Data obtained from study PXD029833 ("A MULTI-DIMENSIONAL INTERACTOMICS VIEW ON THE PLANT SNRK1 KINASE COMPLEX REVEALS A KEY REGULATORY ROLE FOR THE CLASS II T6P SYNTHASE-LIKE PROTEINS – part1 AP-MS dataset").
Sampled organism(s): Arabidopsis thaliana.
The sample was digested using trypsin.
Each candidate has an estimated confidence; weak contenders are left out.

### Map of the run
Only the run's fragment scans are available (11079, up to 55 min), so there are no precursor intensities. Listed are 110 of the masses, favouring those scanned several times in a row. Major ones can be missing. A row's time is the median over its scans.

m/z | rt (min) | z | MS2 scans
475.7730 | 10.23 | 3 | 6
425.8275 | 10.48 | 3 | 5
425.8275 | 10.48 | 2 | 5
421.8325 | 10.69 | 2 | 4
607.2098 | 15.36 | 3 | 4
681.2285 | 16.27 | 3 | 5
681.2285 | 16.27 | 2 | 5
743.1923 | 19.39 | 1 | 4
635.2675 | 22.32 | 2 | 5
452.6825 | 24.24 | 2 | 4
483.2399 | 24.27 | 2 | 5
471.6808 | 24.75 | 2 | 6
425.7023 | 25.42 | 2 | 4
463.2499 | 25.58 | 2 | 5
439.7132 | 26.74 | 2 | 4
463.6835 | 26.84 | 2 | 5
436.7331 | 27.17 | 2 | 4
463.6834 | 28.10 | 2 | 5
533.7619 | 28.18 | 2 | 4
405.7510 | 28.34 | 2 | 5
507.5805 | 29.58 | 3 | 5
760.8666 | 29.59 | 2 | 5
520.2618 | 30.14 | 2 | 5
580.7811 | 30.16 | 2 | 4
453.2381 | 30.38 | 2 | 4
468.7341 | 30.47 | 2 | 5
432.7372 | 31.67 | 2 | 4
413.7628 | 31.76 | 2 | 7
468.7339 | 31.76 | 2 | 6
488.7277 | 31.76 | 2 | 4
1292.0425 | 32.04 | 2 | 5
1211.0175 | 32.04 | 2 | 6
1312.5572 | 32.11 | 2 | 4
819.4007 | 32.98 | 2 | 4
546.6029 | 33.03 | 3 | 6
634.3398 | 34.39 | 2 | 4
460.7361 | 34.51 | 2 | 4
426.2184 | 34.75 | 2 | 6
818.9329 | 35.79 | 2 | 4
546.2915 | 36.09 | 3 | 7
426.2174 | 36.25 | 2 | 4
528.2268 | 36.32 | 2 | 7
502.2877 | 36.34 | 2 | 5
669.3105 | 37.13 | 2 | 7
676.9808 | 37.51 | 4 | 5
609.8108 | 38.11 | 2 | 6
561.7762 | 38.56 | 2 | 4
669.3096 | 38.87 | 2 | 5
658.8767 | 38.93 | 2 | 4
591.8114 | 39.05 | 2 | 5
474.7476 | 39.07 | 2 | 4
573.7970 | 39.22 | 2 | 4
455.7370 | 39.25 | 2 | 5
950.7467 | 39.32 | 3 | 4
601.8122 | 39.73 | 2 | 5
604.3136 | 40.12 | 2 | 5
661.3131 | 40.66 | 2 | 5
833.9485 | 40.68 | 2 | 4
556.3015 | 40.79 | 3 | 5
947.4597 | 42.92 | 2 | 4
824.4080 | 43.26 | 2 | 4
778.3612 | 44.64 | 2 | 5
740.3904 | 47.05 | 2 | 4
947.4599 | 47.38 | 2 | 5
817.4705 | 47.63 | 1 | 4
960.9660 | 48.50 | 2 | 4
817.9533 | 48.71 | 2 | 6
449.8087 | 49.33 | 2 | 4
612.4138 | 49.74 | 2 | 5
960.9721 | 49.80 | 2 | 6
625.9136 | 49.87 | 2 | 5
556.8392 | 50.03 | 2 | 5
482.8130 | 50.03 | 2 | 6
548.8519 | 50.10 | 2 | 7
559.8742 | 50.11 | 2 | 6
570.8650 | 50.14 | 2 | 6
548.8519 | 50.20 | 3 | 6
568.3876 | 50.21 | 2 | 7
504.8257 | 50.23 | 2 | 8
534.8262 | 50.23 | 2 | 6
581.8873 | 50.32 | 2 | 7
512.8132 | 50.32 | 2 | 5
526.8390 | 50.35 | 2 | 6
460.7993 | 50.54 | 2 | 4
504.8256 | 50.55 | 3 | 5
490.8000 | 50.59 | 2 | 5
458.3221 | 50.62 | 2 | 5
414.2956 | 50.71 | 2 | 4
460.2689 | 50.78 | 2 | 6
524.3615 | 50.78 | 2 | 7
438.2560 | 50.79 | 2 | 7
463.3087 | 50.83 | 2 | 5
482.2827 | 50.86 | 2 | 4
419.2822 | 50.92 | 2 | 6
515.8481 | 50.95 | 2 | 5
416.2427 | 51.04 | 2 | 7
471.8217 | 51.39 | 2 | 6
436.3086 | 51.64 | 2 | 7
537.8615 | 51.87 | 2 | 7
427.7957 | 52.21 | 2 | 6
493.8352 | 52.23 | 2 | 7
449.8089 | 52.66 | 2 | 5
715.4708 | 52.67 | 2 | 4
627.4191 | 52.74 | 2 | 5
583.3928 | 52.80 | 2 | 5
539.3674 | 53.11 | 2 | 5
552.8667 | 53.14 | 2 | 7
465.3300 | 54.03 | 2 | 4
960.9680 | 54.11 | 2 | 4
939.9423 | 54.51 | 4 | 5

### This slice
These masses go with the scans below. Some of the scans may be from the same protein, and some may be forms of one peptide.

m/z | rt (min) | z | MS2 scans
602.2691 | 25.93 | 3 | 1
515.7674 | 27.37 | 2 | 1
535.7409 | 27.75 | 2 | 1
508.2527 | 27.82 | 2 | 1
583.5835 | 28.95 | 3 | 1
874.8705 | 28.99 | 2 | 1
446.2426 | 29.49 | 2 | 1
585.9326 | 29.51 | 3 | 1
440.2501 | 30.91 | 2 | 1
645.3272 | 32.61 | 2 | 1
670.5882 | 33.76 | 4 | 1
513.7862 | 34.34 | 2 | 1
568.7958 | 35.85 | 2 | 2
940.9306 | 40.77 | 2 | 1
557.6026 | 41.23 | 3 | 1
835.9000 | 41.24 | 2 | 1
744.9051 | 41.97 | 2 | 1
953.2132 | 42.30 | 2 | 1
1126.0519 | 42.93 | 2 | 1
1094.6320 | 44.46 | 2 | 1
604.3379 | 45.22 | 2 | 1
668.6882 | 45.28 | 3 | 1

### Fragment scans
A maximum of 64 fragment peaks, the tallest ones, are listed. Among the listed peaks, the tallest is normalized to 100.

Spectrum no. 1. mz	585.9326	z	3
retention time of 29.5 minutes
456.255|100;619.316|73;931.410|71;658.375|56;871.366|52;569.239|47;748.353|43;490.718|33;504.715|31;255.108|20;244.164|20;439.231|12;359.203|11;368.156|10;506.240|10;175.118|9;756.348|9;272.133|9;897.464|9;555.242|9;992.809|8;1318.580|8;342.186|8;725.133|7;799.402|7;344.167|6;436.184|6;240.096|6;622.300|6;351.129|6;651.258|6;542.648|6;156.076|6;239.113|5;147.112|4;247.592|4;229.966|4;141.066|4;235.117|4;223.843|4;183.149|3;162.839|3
Best candidate: DRPHYSDHEYPPSR
ID confidence: 99%
Fragment assignments:
y1	175.118
y3	359.203
y4	456.255
y5	619.316
y6	748.353
b2	272.133
b4	506.240
b6	756.348
b7	871.366
b7^2+	436.184
b8^2+	504.715
b9^2+	569.239
y4-17	439.231
b2-17	255.108
internal-PH	235.117

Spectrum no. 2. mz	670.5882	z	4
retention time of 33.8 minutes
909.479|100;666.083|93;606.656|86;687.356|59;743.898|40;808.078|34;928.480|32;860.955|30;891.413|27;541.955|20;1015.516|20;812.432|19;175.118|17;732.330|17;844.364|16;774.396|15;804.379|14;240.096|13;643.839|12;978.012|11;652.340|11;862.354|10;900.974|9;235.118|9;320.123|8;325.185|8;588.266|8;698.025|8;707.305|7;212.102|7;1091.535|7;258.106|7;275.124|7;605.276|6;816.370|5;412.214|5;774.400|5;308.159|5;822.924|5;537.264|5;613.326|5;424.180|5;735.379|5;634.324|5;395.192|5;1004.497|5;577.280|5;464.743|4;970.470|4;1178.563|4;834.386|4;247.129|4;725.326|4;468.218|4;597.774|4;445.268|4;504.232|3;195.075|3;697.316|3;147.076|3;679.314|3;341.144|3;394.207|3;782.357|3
Best candidate: EQTTQHHPPHISSLVVRPSGSNDR
ID confidence: 99%
Fragment assignments:
y1	175.118
y7	732.330
y12^2+	643.839
y13^2+	687.356
y14^2+	743.898
y15^2+	812.432
y15^3+	541.955
y16^2+	860.955
y17^2+	909.479
y17^3+	606.656
y18^2+	978.012
y18^3+	652.340
y19^3+	698.025
y21^3+	774.400
y22^3+	808.078
b2	258.106
b5	588.266
b6	725.326
y9-17	970.470
y14-17^2+	735.379
y17-17^2+	900.974
b2-18	240.096
b3-18	341.144
b6-18	707.305
b7-18	844.364
prec-18^4+	666.083
internal-HP	235.118
internal-HH-28	247.129
internal-HH	275.124
internal-TTQH	468.218
internal-TQHH	504.232
Probably co-isolated: NPLSPNSGQANLK, 2+, precursor 670.35. Ions: b2 212.102, b3 325.185, b4 412.214, y9 928.480, y10 1015.516

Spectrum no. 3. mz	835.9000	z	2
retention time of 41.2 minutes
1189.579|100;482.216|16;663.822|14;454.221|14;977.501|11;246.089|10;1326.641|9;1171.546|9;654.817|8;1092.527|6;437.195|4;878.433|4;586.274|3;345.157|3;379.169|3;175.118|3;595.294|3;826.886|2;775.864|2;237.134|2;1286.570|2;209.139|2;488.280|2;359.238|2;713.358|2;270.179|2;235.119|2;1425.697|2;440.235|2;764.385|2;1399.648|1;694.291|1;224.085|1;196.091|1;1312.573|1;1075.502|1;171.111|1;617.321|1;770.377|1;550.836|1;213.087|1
Best candidate: MNVHPDVNFEELAR
ID confidence: 99%
Fragment assignments:
y1	175.118
y3	359.238
y4	488.280
y5	617.321
y6	764.385
y7	878.433
y8	977.501
y9	1092.527
y10	1189.579
y10^2+	595.294
y11	1326.641
y11^2+	663.822
y12	1425.697
y12^2+	713.358
y13^2+	770.377
b2	246.089
b3	345.157
b4	482.216
b6	694.291
y9-17	1075.502
y11-18^2+	654.817
a4	454.221
prec-18^2+	826.886
internal-VH-28	209.139
internal-PD	213.087
internal-HP	235.119
internal-VH	237.134

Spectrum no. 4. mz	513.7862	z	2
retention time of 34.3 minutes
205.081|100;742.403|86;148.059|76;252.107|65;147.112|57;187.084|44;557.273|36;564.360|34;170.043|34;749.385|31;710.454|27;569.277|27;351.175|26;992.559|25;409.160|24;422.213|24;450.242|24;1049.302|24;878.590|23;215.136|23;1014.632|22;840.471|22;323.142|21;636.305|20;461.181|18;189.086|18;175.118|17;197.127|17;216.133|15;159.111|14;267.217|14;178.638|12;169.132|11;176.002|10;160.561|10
Best candidate: not identified

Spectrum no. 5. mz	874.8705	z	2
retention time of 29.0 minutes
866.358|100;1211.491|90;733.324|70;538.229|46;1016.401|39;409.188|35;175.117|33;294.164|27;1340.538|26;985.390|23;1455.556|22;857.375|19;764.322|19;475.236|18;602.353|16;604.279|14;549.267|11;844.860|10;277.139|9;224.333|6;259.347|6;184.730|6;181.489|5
Best candidate: HRDEPEHDEEWNR
ID confidence: 99%
Fragment assignments:
y1	175.117
y3	475.236
y4	604.279
y5	733.324
y7	985.390
y9	1211.491
y10	1340.538
y11	1455.556
b2	294.164
b3	409.188
b4	538.229
b6	764.322
b8	1016.401
b2-17	277.139
prec-17^2+	866.358

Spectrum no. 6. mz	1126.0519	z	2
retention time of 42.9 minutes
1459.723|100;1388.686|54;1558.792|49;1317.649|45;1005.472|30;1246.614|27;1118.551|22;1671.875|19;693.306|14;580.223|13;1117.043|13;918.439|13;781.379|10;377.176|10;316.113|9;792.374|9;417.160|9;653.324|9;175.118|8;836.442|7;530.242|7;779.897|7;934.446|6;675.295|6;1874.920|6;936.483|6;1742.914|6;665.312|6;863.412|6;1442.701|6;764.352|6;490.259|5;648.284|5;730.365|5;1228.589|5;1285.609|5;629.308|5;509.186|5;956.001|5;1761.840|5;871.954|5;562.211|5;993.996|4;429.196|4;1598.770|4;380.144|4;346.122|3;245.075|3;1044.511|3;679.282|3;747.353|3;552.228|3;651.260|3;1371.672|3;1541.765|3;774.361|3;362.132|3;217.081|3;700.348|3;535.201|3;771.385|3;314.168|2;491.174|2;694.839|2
Best candidate: YTDEALVAAAQLSHQYISDR
ID confidence: 99%
Fragment assignments:
y1	175.118
y3	377.176
y4	490.259
y5	653.324
y6	781.379
y7	918.439
y9	1118.551
y11	1317.649
y12	1388.686
y12^2+	694.839
y13	1459.723
y13^2+	730.365
y14	1558.792
y14^2+	779.897
y15	1671.875
y15^2+	836.442
y16	1742.914
y16^2+	871.954
y17^2+	936.483
y18^2+	993.996
y19^2+	1044.511
b3	380.144
b4	509.186
b5	580.223
b6	693.306
b7	792.374
b8	863.412
b9	934.446
b12	1246.614
b15	1598.770
b16	1761.840
b17	1874.920
y6-17	764.352
y10-18	1228.589
y12-17	1371.672
y13-17	1442.701
y14-17	1541.765
y14-17^2+	771.385
b3-18	362.132
b4-18	491.174
b5-18	562.211
b6-18	675.295
b7-18	774.361
a5	552.228
a6	665.312
prec-18^2+	1117.043
internal-TD	217.081
internal-DE	245.075
internal-EAL	314.168
internal-DEA	316.113
internal-TDE	346.122
internal-TDEA	417.160
internal-DEAL	429.196

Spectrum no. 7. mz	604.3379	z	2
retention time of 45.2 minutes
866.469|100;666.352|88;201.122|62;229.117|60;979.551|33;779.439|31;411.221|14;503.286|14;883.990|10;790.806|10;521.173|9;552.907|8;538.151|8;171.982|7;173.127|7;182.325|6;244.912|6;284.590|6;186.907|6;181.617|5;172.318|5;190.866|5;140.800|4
Best candidate: DLLSIYASLGR
ID confidence: 99%
Fragment assignments:
y5	503.286
y6	666.352
y7	779.439
y8	866.469
y9	979.551
b2	229.117
b4-18	411.221
a2	201.122

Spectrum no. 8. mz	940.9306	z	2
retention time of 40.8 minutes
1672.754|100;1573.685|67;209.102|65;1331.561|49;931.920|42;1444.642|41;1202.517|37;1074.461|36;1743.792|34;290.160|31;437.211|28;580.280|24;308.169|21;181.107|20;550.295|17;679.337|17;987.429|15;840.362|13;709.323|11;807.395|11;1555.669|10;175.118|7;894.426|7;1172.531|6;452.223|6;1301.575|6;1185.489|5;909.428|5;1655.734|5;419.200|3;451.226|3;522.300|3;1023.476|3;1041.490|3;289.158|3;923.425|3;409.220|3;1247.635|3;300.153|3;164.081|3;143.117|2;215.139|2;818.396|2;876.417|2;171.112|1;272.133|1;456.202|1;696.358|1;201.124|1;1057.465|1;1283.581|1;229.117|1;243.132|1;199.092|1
Best candidate: HAVELEQSFMEGAYNR
ID confidence: 99%
Fragment assignments:
y1	175.118
y2	289.158
y3	452.223
y5	580.280
y6	709.323
y7	840.362
y8	987.429
y9	1074.461
y10	1202.517
y11	1331.561
y12	1444.642
y13	1573.685
y14	1672.754
y15	1743.792
b2	209.102
b3	308.169
b4	437.211
b5	550.295
b6	679.337
b7	807.395
b8	894.426
b9	1041.490
b10	1172.531
b11	1301.575
y2-17	272.133
y10-17	1185.489
y13-18	1555.669
y14-17	1655.734
b3-18	290.160
b4-18	419.200
b8-18	876.417
b9-18	1023.476
a2	181.107
a4	409.220
a5	522.300
prec-18^2+	931.920
internal-AV-28	143.117
internal-AV	171.112
internal-VE-28	201.124
internal-EL-28	215.139
internal-VE	229.117
internal-EL	243.132
internal-AVE	300.153

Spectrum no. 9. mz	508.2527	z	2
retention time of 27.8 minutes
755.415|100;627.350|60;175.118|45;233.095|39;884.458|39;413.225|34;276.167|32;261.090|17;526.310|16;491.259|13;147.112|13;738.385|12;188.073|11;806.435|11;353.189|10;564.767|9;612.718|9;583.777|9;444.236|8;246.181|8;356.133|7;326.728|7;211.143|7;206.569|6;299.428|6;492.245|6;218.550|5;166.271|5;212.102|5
Best candidate: MEQTLHTR
ID confidence: 99%
Fragment assignments:
y1	175.118
y2	276.167
y3	413.225
y4	526.310
y6	755.415
y7	884.458
b2	261.090
y6-17	738.385
a2	233.095

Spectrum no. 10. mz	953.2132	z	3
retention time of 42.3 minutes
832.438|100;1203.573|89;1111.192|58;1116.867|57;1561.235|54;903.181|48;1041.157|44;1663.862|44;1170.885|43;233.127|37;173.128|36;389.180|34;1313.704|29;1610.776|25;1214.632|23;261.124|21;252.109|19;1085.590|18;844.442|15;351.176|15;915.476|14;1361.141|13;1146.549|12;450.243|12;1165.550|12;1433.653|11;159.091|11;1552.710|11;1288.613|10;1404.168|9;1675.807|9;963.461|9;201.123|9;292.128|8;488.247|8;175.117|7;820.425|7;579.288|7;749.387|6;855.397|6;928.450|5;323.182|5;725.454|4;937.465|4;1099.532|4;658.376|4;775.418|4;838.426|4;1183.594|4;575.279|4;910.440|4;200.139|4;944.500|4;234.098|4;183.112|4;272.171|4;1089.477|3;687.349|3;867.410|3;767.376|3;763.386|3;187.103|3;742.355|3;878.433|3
Best candidate: no peptide assigned

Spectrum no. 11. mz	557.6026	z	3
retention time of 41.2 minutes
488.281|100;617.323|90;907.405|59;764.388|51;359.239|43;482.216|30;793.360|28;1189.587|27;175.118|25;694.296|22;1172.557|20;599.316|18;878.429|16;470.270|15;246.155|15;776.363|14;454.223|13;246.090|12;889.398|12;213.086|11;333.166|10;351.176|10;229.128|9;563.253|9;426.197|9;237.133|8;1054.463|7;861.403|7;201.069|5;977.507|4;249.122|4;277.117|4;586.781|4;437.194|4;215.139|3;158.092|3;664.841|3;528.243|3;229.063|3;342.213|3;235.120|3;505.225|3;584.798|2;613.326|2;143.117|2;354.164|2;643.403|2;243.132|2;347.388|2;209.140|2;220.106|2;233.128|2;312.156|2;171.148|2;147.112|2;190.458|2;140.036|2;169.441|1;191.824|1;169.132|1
The same neutral mass as scan 3, in a different charge state and at about the same time. Recurring here: that scan's y1, y3, y4, y5, y6, y7, y8 and y10.
Best candidate: MNVHPDVNFEELAR
ID confidence: 99%
Fragment assignments:
y1	175.118
y2	246.155
y3	359.239
y4	488.281
y5	617.323
y6	764.388
y7	878.429
y8	977.507
y10	1189.587
b2	246.090
b4	482.216
b6	694.296
b7	793.360
b8	907.405
y1-17	158.092
y2-17	229.128
y3-17	342.213
y4-18	470.270
y5-18	599.316
y7-17	861.403
y10-17	1172.557
y10-17^2+	586.781
b2-17	229.063
b8-18	889.398
a4	454.223
internal-VH-28	209.140
internal-PD	213.086
internal-EL-28	215.139
internal-HP	235.120
internal-VH	237.133
internal-EL	243.132
internal-FE-28	249.122
internal-FE	277.117
internal-PDV	312.156
internal-NVH	351.176
internal-PDVN	426.197

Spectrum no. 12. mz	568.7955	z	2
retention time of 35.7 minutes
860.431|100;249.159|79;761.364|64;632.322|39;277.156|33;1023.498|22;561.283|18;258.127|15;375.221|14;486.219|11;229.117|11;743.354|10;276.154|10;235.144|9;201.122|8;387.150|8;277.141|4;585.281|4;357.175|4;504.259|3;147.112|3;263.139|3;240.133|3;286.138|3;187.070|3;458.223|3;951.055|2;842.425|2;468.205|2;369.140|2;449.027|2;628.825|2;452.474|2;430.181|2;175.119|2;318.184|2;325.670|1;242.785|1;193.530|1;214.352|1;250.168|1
Best candidate: LYVEAGEVEK
ID confidence: 99%
Fragment assignments:
y1	147.112
y2	276.154
y3	375.221
y4	504.259
y5	561.283
y6	632.322
y7	761.364
y8	860.431
y9	1023.498
b2	277.156
y7-18	743.354
y8-18	842.425
a2	249.159
internal-GE	187.070
internal-VE-28	201.122
internal-VE	229.117
internal-YV-28	235.144
internal-YV	263.139
internal-GEV	286.138
internal-VEAG	357.175
internal-EAGE	387.150

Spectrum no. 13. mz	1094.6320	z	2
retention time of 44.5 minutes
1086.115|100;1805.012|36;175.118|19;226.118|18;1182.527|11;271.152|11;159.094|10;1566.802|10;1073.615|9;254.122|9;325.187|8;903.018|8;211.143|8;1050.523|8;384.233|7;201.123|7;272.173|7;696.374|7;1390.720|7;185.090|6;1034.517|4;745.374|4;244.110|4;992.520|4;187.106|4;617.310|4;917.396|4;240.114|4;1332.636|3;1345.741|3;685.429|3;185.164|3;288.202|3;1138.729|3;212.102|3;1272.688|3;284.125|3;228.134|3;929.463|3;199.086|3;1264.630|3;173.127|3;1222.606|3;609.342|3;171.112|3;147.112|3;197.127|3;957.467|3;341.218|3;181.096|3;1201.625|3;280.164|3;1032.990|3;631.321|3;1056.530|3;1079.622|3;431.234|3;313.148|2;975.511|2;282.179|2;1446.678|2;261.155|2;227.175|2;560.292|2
Best candidate: NRIPQSPQENLILGLNLLR
ID confidence: 99%
Fragment assignments:
y1	175.118
y2	288.202
y6	685.429
y10	1138.729
y16	1805.012
y16^2+	903.018
b2	271.152
b3	384.233
b5	609.342
b6	696.374
b9	1050.523
b12	1390.720
b2-17	254.122
prec-17^2+	1086.115
internal-LG	171.112
internal-SP	185.090
internal-IP	211.143
internal-PQ	226.118
internal-LI	227.175
internal-NL	228.134
internal-PQS	313.148
internal-NLI	341.218

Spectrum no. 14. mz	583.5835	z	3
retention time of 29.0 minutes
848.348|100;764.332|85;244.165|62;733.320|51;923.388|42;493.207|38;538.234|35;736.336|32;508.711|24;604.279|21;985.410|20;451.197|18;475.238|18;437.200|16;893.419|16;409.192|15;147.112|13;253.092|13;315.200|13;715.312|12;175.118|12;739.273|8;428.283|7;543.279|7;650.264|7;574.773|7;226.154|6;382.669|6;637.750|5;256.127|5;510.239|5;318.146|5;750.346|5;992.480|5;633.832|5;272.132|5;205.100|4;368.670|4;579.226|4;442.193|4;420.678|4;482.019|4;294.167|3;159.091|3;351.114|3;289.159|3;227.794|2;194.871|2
The same neutral mass as scan 5, at another charge and at about the same time. Recurring here: that scan's b3, b4, b6, y1, y3, y4, y5 and y7.
Best candidate: HRDEPEHDEEWNR
ID confidence: 99%
Fragment assignments:
y1	175.118
y2	289.159
y3	475.238
y4	604.279
y5	733.320
y6	848.348
y7	985.410
y7^2+	493.207
b2	294.167
b3	409.192
b3^2+	205.100
b4	538.234
b5^2+	318.146
b6	764.332
b6^2+	382.669
b7^2+	451.197
b8^2+	508.711
b10^2+	637.750
y2-17	272.132
y5-18	715.312
b7-18^2+	442.193
a4	510.239
a6	736.336
internal-HD	253.092
Imm-W	159.091

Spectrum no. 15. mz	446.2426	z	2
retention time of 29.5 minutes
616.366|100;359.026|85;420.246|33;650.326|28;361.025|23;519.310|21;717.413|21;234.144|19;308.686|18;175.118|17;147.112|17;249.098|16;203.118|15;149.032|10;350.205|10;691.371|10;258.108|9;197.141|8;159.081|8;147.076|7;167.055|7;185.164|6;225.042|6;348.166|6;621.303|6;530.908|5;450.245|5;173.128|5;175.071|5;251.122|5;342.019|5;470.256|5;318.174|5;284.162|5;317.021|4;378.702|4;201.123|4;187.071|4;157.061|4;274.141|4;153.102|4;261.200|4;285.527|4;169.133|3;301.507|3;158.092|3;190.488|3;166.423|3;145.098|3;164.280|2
Best candidate: SSTPVSVSK
ID confidence: 99%
Fragment assignments:
y1	147.112
y2	234.144
y4	420.246
y5	519.310
y6	616.366
y6^2+	308.686
y7	717.413
b2	175.071
y7-18^2+	350.205
b2-18	157.061
b3-18	258.108
a2	147.076
internal-SVS	274.141
internal-PVS	284.162

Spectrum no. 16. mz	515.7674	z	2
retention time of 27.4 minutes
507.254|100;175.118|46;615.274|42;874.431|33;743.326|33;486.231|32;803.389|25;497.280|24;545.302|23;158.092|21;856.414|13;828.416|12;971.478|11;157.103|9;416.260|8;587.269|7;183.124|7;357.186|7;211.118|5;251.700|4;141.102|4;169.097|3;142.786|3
Best candidate: RAEEEQLR
ID confidence: 99%
Fragment assignments:
y1	175.118
y3	416.260
y4	545.302
y6	803.389
y7	874.431
b3	357.186
b4	486.231
b5	615.274
b6	743.326
b7	856.414
y1-17	158.092
b2-17	211.118
a7	828.416
prec-17^2+	507.254

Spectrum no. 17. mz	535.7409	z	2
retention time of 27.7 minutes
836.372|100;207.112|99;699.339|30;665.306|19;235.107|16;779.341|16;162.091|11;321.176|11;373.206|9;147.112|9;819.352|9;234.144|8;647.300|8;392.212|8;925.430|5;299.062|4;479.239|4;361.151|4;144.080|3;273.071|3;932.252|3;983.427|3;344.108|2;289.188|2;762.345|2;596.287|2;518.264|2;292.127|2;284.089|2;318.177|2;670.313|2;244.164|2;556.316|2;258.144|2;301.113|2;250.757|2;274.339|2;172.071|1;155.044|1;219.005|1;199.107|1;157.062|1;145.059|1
Best candidate: SFGNEGSASSK
ID confidence: 99%
Fragment assignments:
y1	147.112
y2	234.144
y3	321.176
y4	392.212
y5	479.239
y7	665.306
y8	779.341
y9	836.372
y10	983.427
b2	235.107
b3	292.127
y7-18	647.300
y9-17	819.352
a2	207.112
internal-GS	145.059
internal-GN	172.071
internal-GNE	301.113

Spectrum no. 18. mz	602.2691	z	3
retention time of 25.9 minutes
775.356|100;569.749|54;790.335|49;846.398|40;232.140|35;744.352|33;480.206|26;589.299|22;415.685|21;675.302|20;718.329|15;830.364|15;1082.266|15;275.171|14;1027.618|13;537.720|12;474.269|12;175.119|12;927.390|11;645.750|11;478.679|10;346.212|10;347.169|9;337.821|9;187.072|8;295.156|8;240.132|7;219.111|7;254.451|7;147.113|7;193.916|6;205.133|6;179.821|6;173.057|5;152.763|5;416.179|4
Best candidate: KRDEDGEEAGEDGAAQK
ID confidence: 99%
Fragment assignments:
y1	147.113
y2	275.171
y3	346.212
y5	474.269
y6	589.299
y6^2+	295.156
y7	718.329
y8	775.356
y9	846.398
b7	830.364
b7^2+	415.685
b8^2+	480.206
internal-DG	173.057
internal-GE	187.072

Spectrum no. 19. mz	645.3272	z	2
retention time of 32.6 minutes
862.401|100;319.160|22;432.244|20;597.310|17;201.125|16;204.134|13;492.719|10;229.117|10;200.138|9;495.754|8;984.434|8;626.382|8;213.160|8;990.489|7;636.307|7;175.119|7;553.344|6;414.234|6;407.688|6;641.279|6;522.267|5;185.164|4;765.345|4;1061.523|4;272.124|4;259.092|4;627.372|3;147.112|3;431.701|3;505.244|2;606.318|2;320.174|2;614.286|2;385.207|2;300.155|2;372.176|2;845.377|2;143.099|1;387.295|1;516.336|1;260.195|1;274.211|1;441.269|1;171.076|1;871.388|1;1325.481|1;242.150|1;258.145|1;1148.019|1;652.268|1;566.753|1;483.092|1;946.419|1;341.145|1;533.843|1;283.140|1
Best candidate: DLAKPENPYSR
ID confidence: 99%
Fragment assignments:
y1	175.119
y4	522.267
y5	636.307
y6	765.345
y7	862.401
y7^2+	431.701
y8	990.489
y8^2+	495.754
y9	1061.523
b2	229.117
b3	300.155
y4-17	505.244
y7-17	845.377
b6-17^2+	319.160
a2	201.125
internal-AK	200.138
internal-PEN	341.145

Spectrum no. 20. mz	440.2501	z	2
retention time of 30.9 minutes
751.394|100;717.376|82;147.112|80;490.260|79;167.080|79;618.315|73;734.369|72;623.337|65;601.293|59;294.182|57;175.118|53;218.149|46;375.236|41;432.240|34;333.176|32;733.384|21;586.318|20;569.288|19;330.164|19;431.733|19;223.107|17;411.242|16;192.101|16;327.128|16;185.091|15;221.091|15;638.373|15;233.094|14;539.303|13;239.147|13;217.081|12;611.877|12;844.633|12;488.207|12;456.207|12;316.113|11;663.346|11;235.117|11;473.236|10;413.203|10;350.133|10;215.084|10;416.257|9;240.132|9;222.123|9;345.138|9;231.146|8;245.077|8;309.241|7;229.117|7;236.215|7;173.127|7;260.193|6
Best candidate: KQSELFK
ID confidence: 95%
Fragment assignments:
y1	147.112
y2	294.182
y5	623.337
y6	751.394
b4	473.236
b5	586.318
b6	733.384
y6-17	734.369
b2-18	239.147
b2-17	240.132
b4-17	456.207
b5-17	569.288
prec-17^2+	431.733
internal-QSE-18	327.128
internal-SEL	330.164
internal-QSE	345.138

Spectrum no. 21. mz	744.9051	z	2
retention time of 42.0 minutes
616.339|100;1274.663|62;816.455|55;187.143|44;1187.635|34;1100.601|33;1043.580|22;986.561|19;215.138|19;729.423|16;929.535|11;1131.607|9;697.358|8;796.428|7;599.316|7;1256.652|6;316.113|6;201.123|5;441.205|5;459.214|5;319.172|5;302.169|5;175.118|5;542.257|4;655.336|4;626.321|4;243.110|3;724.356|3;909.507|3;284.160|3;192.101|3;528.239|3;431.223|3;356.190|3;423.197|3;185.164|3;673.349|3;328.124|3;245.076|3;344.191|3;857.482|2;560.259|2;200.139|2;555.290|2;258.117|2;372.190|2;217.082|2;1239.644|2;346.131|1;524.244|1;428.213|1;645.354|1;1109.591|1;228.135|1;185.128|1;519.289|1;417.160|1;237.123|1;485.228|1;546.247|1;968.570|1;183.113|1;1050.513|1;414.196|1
Best candidate: TLSSGGGLSIPSLGSR
ID confidence: 99%
Fragment assignments:
y1	175.118
y3	319.172
y5	519.289
y6	616.339
y7	729.423
y8	816.455
y9	929.535
y10	986.561
y11	1043.580
y12	1100.601
y13	1187.635
y14	1274.663
b2	215.138
b3	302.169
b8	673.349
y6-17	599.316
y14-18	1256.652
b3-18	284.160
b5-18	428.213
b7-18	542.257
b8-18	655.336
a2	187.143
a8	645.354
internal-LS-18	183.113
internal-LS	201.123
internal-GGL	228.135

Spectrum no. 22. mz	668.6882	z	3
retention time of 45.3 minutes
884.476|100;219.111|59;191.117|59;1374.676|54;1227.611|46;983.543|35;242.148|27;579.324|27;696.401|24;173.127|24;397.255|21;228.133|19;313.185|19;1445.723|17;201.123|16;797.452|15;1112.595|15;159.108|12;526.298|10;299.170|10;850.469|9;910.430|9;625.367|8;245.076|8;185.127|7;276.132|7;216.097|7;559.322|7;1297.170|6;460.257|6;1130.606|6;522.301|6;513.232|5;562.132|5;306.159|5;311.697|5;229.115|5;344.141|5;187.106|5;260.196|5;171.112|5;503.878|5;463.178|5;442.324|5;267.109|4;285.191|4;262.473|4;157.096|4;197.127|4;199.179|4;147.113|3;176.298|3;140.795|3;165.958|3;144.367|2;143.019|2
Best candidate: FAVGALAFDEVSTAVEHLK
ID confidence: 99%
Fragment assignments:
y1	147.113
y2	260.196
y3	397.255
y4	526.298
y5	625.367
y5^2+	313.185
y6	696.401
y7	797.452
y8	884.476
y9	983.543
y10	1112.595
y11	1227.611
y12	1374.676
y13	1445.723
b2	219.111
b6	559.322
a2	191.117
internal-VG	157.096
internal-AV	171.112
internal-AL	185.127
internal-VS	187.106
internal-AVG	228.133
internal-GAL	242.148
internal-DE	245.076
internal-EH	267.109
internal-AVGA	299.170
internal-AFDE	463.178

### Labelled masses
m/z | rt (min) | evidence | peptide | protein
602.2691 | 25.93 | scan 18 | KRDEDGEEAGEDGAAQK | Uncharacterized protein (A0A178ULT4)
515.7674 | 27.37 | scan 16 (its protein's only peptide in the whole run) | RAEEEQLR | NUP160 (rests on one peptide)
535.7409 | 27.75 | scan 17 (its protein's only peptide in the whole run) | SFGNEGSASSK | BHLH122 (rests on one peptide)
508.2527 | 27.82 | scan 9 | MEQTLHTR | CLPC2
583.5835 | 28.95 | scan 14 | HRDEPEHDEEWNR | RRM domain-containing protein (A0A5S9YFG5)
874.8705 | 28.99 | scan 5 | HRDEPEHDEEWNR | RRM domain-containing protein (A0A5S9YFG5)
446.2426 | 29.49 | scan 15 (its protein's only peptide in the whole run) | SSTPVSVSK | B''ALPHA (rests on one peptide)
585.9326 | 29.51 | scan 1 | DRPHYSDHEYPPSR | RNA-binding protein-like protein (F4JM55)
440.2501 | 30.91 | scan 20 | KQSELFK | At1g80270
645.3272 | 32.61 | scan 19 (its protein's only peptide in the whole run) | DLAKPENPYSR | O3L1 (rests on one peptide)
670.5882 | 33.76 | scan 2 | EQTTQHHPPHISSLVVRPSGSNDR | RNA-binding protein-like protein (F4JM55)
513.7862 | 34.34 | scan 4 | unassigned | -
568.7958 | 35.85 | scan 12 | LYVEAGEVEK | At1g80270 (or a close relative)
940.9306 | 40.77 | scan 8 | HAVELEQSFMEGAYNR | RPN12A (or a close relative)
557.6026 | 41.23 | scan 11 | MNVHPDVNFEELAR | RPT5A
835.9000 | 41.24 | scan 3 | MNVHPDVNFEELAR | RPT5A
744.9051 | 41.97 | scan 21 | TLSSGGGLSIPSLGSR | NOT2/NOT3/NOT5 C-terminal domain-containing protein (A0A654EIE3)
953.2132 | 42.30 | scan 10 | unassigned | -
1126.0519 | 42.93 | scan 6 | YTDEALVAAAQLSHQYISDR | CLPC2
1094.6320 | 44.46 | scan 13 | NRIPQSPQENLILGLNLLR | RPN12A
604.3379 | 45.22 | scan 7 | DLLSIYASLGR | At1g80270
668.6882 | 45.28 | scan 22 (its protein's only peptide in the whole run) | FAVGALAFDEVSTAVEHLK | LIP5 (rests on one peptide)

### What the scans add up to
- Scans 1 and 2: 2 peptides of RNA-binding protein-like protein (At4g28990, F4JM55). These scans cover residues 7-30 and 286-299 of its 395 residues.
- Scans 6 and 9: 2 peptides of Chaperone protein ClpC2, chloroplastic (CLPC2, Q9SXJ7). These scans cover residues 481-500 and 623-630 of its 952 residues.
- Scans 7, 12 and 20: 3 peptides of Pentatricopeptide repeat-containing protein At1g80270, mitochondrial (At1g80270, Q9C977). These scans cover residues 128-134, 373-383 and 479-488 of its 596 residues. 1 of the peptides could also come from a close relative.
- Scans 8 and 13: 2 peptides of 26S proteasome non-ATPase regulatory subunit 8 homolog A (RPN12A, Q9SGW3). These scans cover residues 97-115 and 144-159 of its 267 residues. 1 of the peptides could also come from a close relative.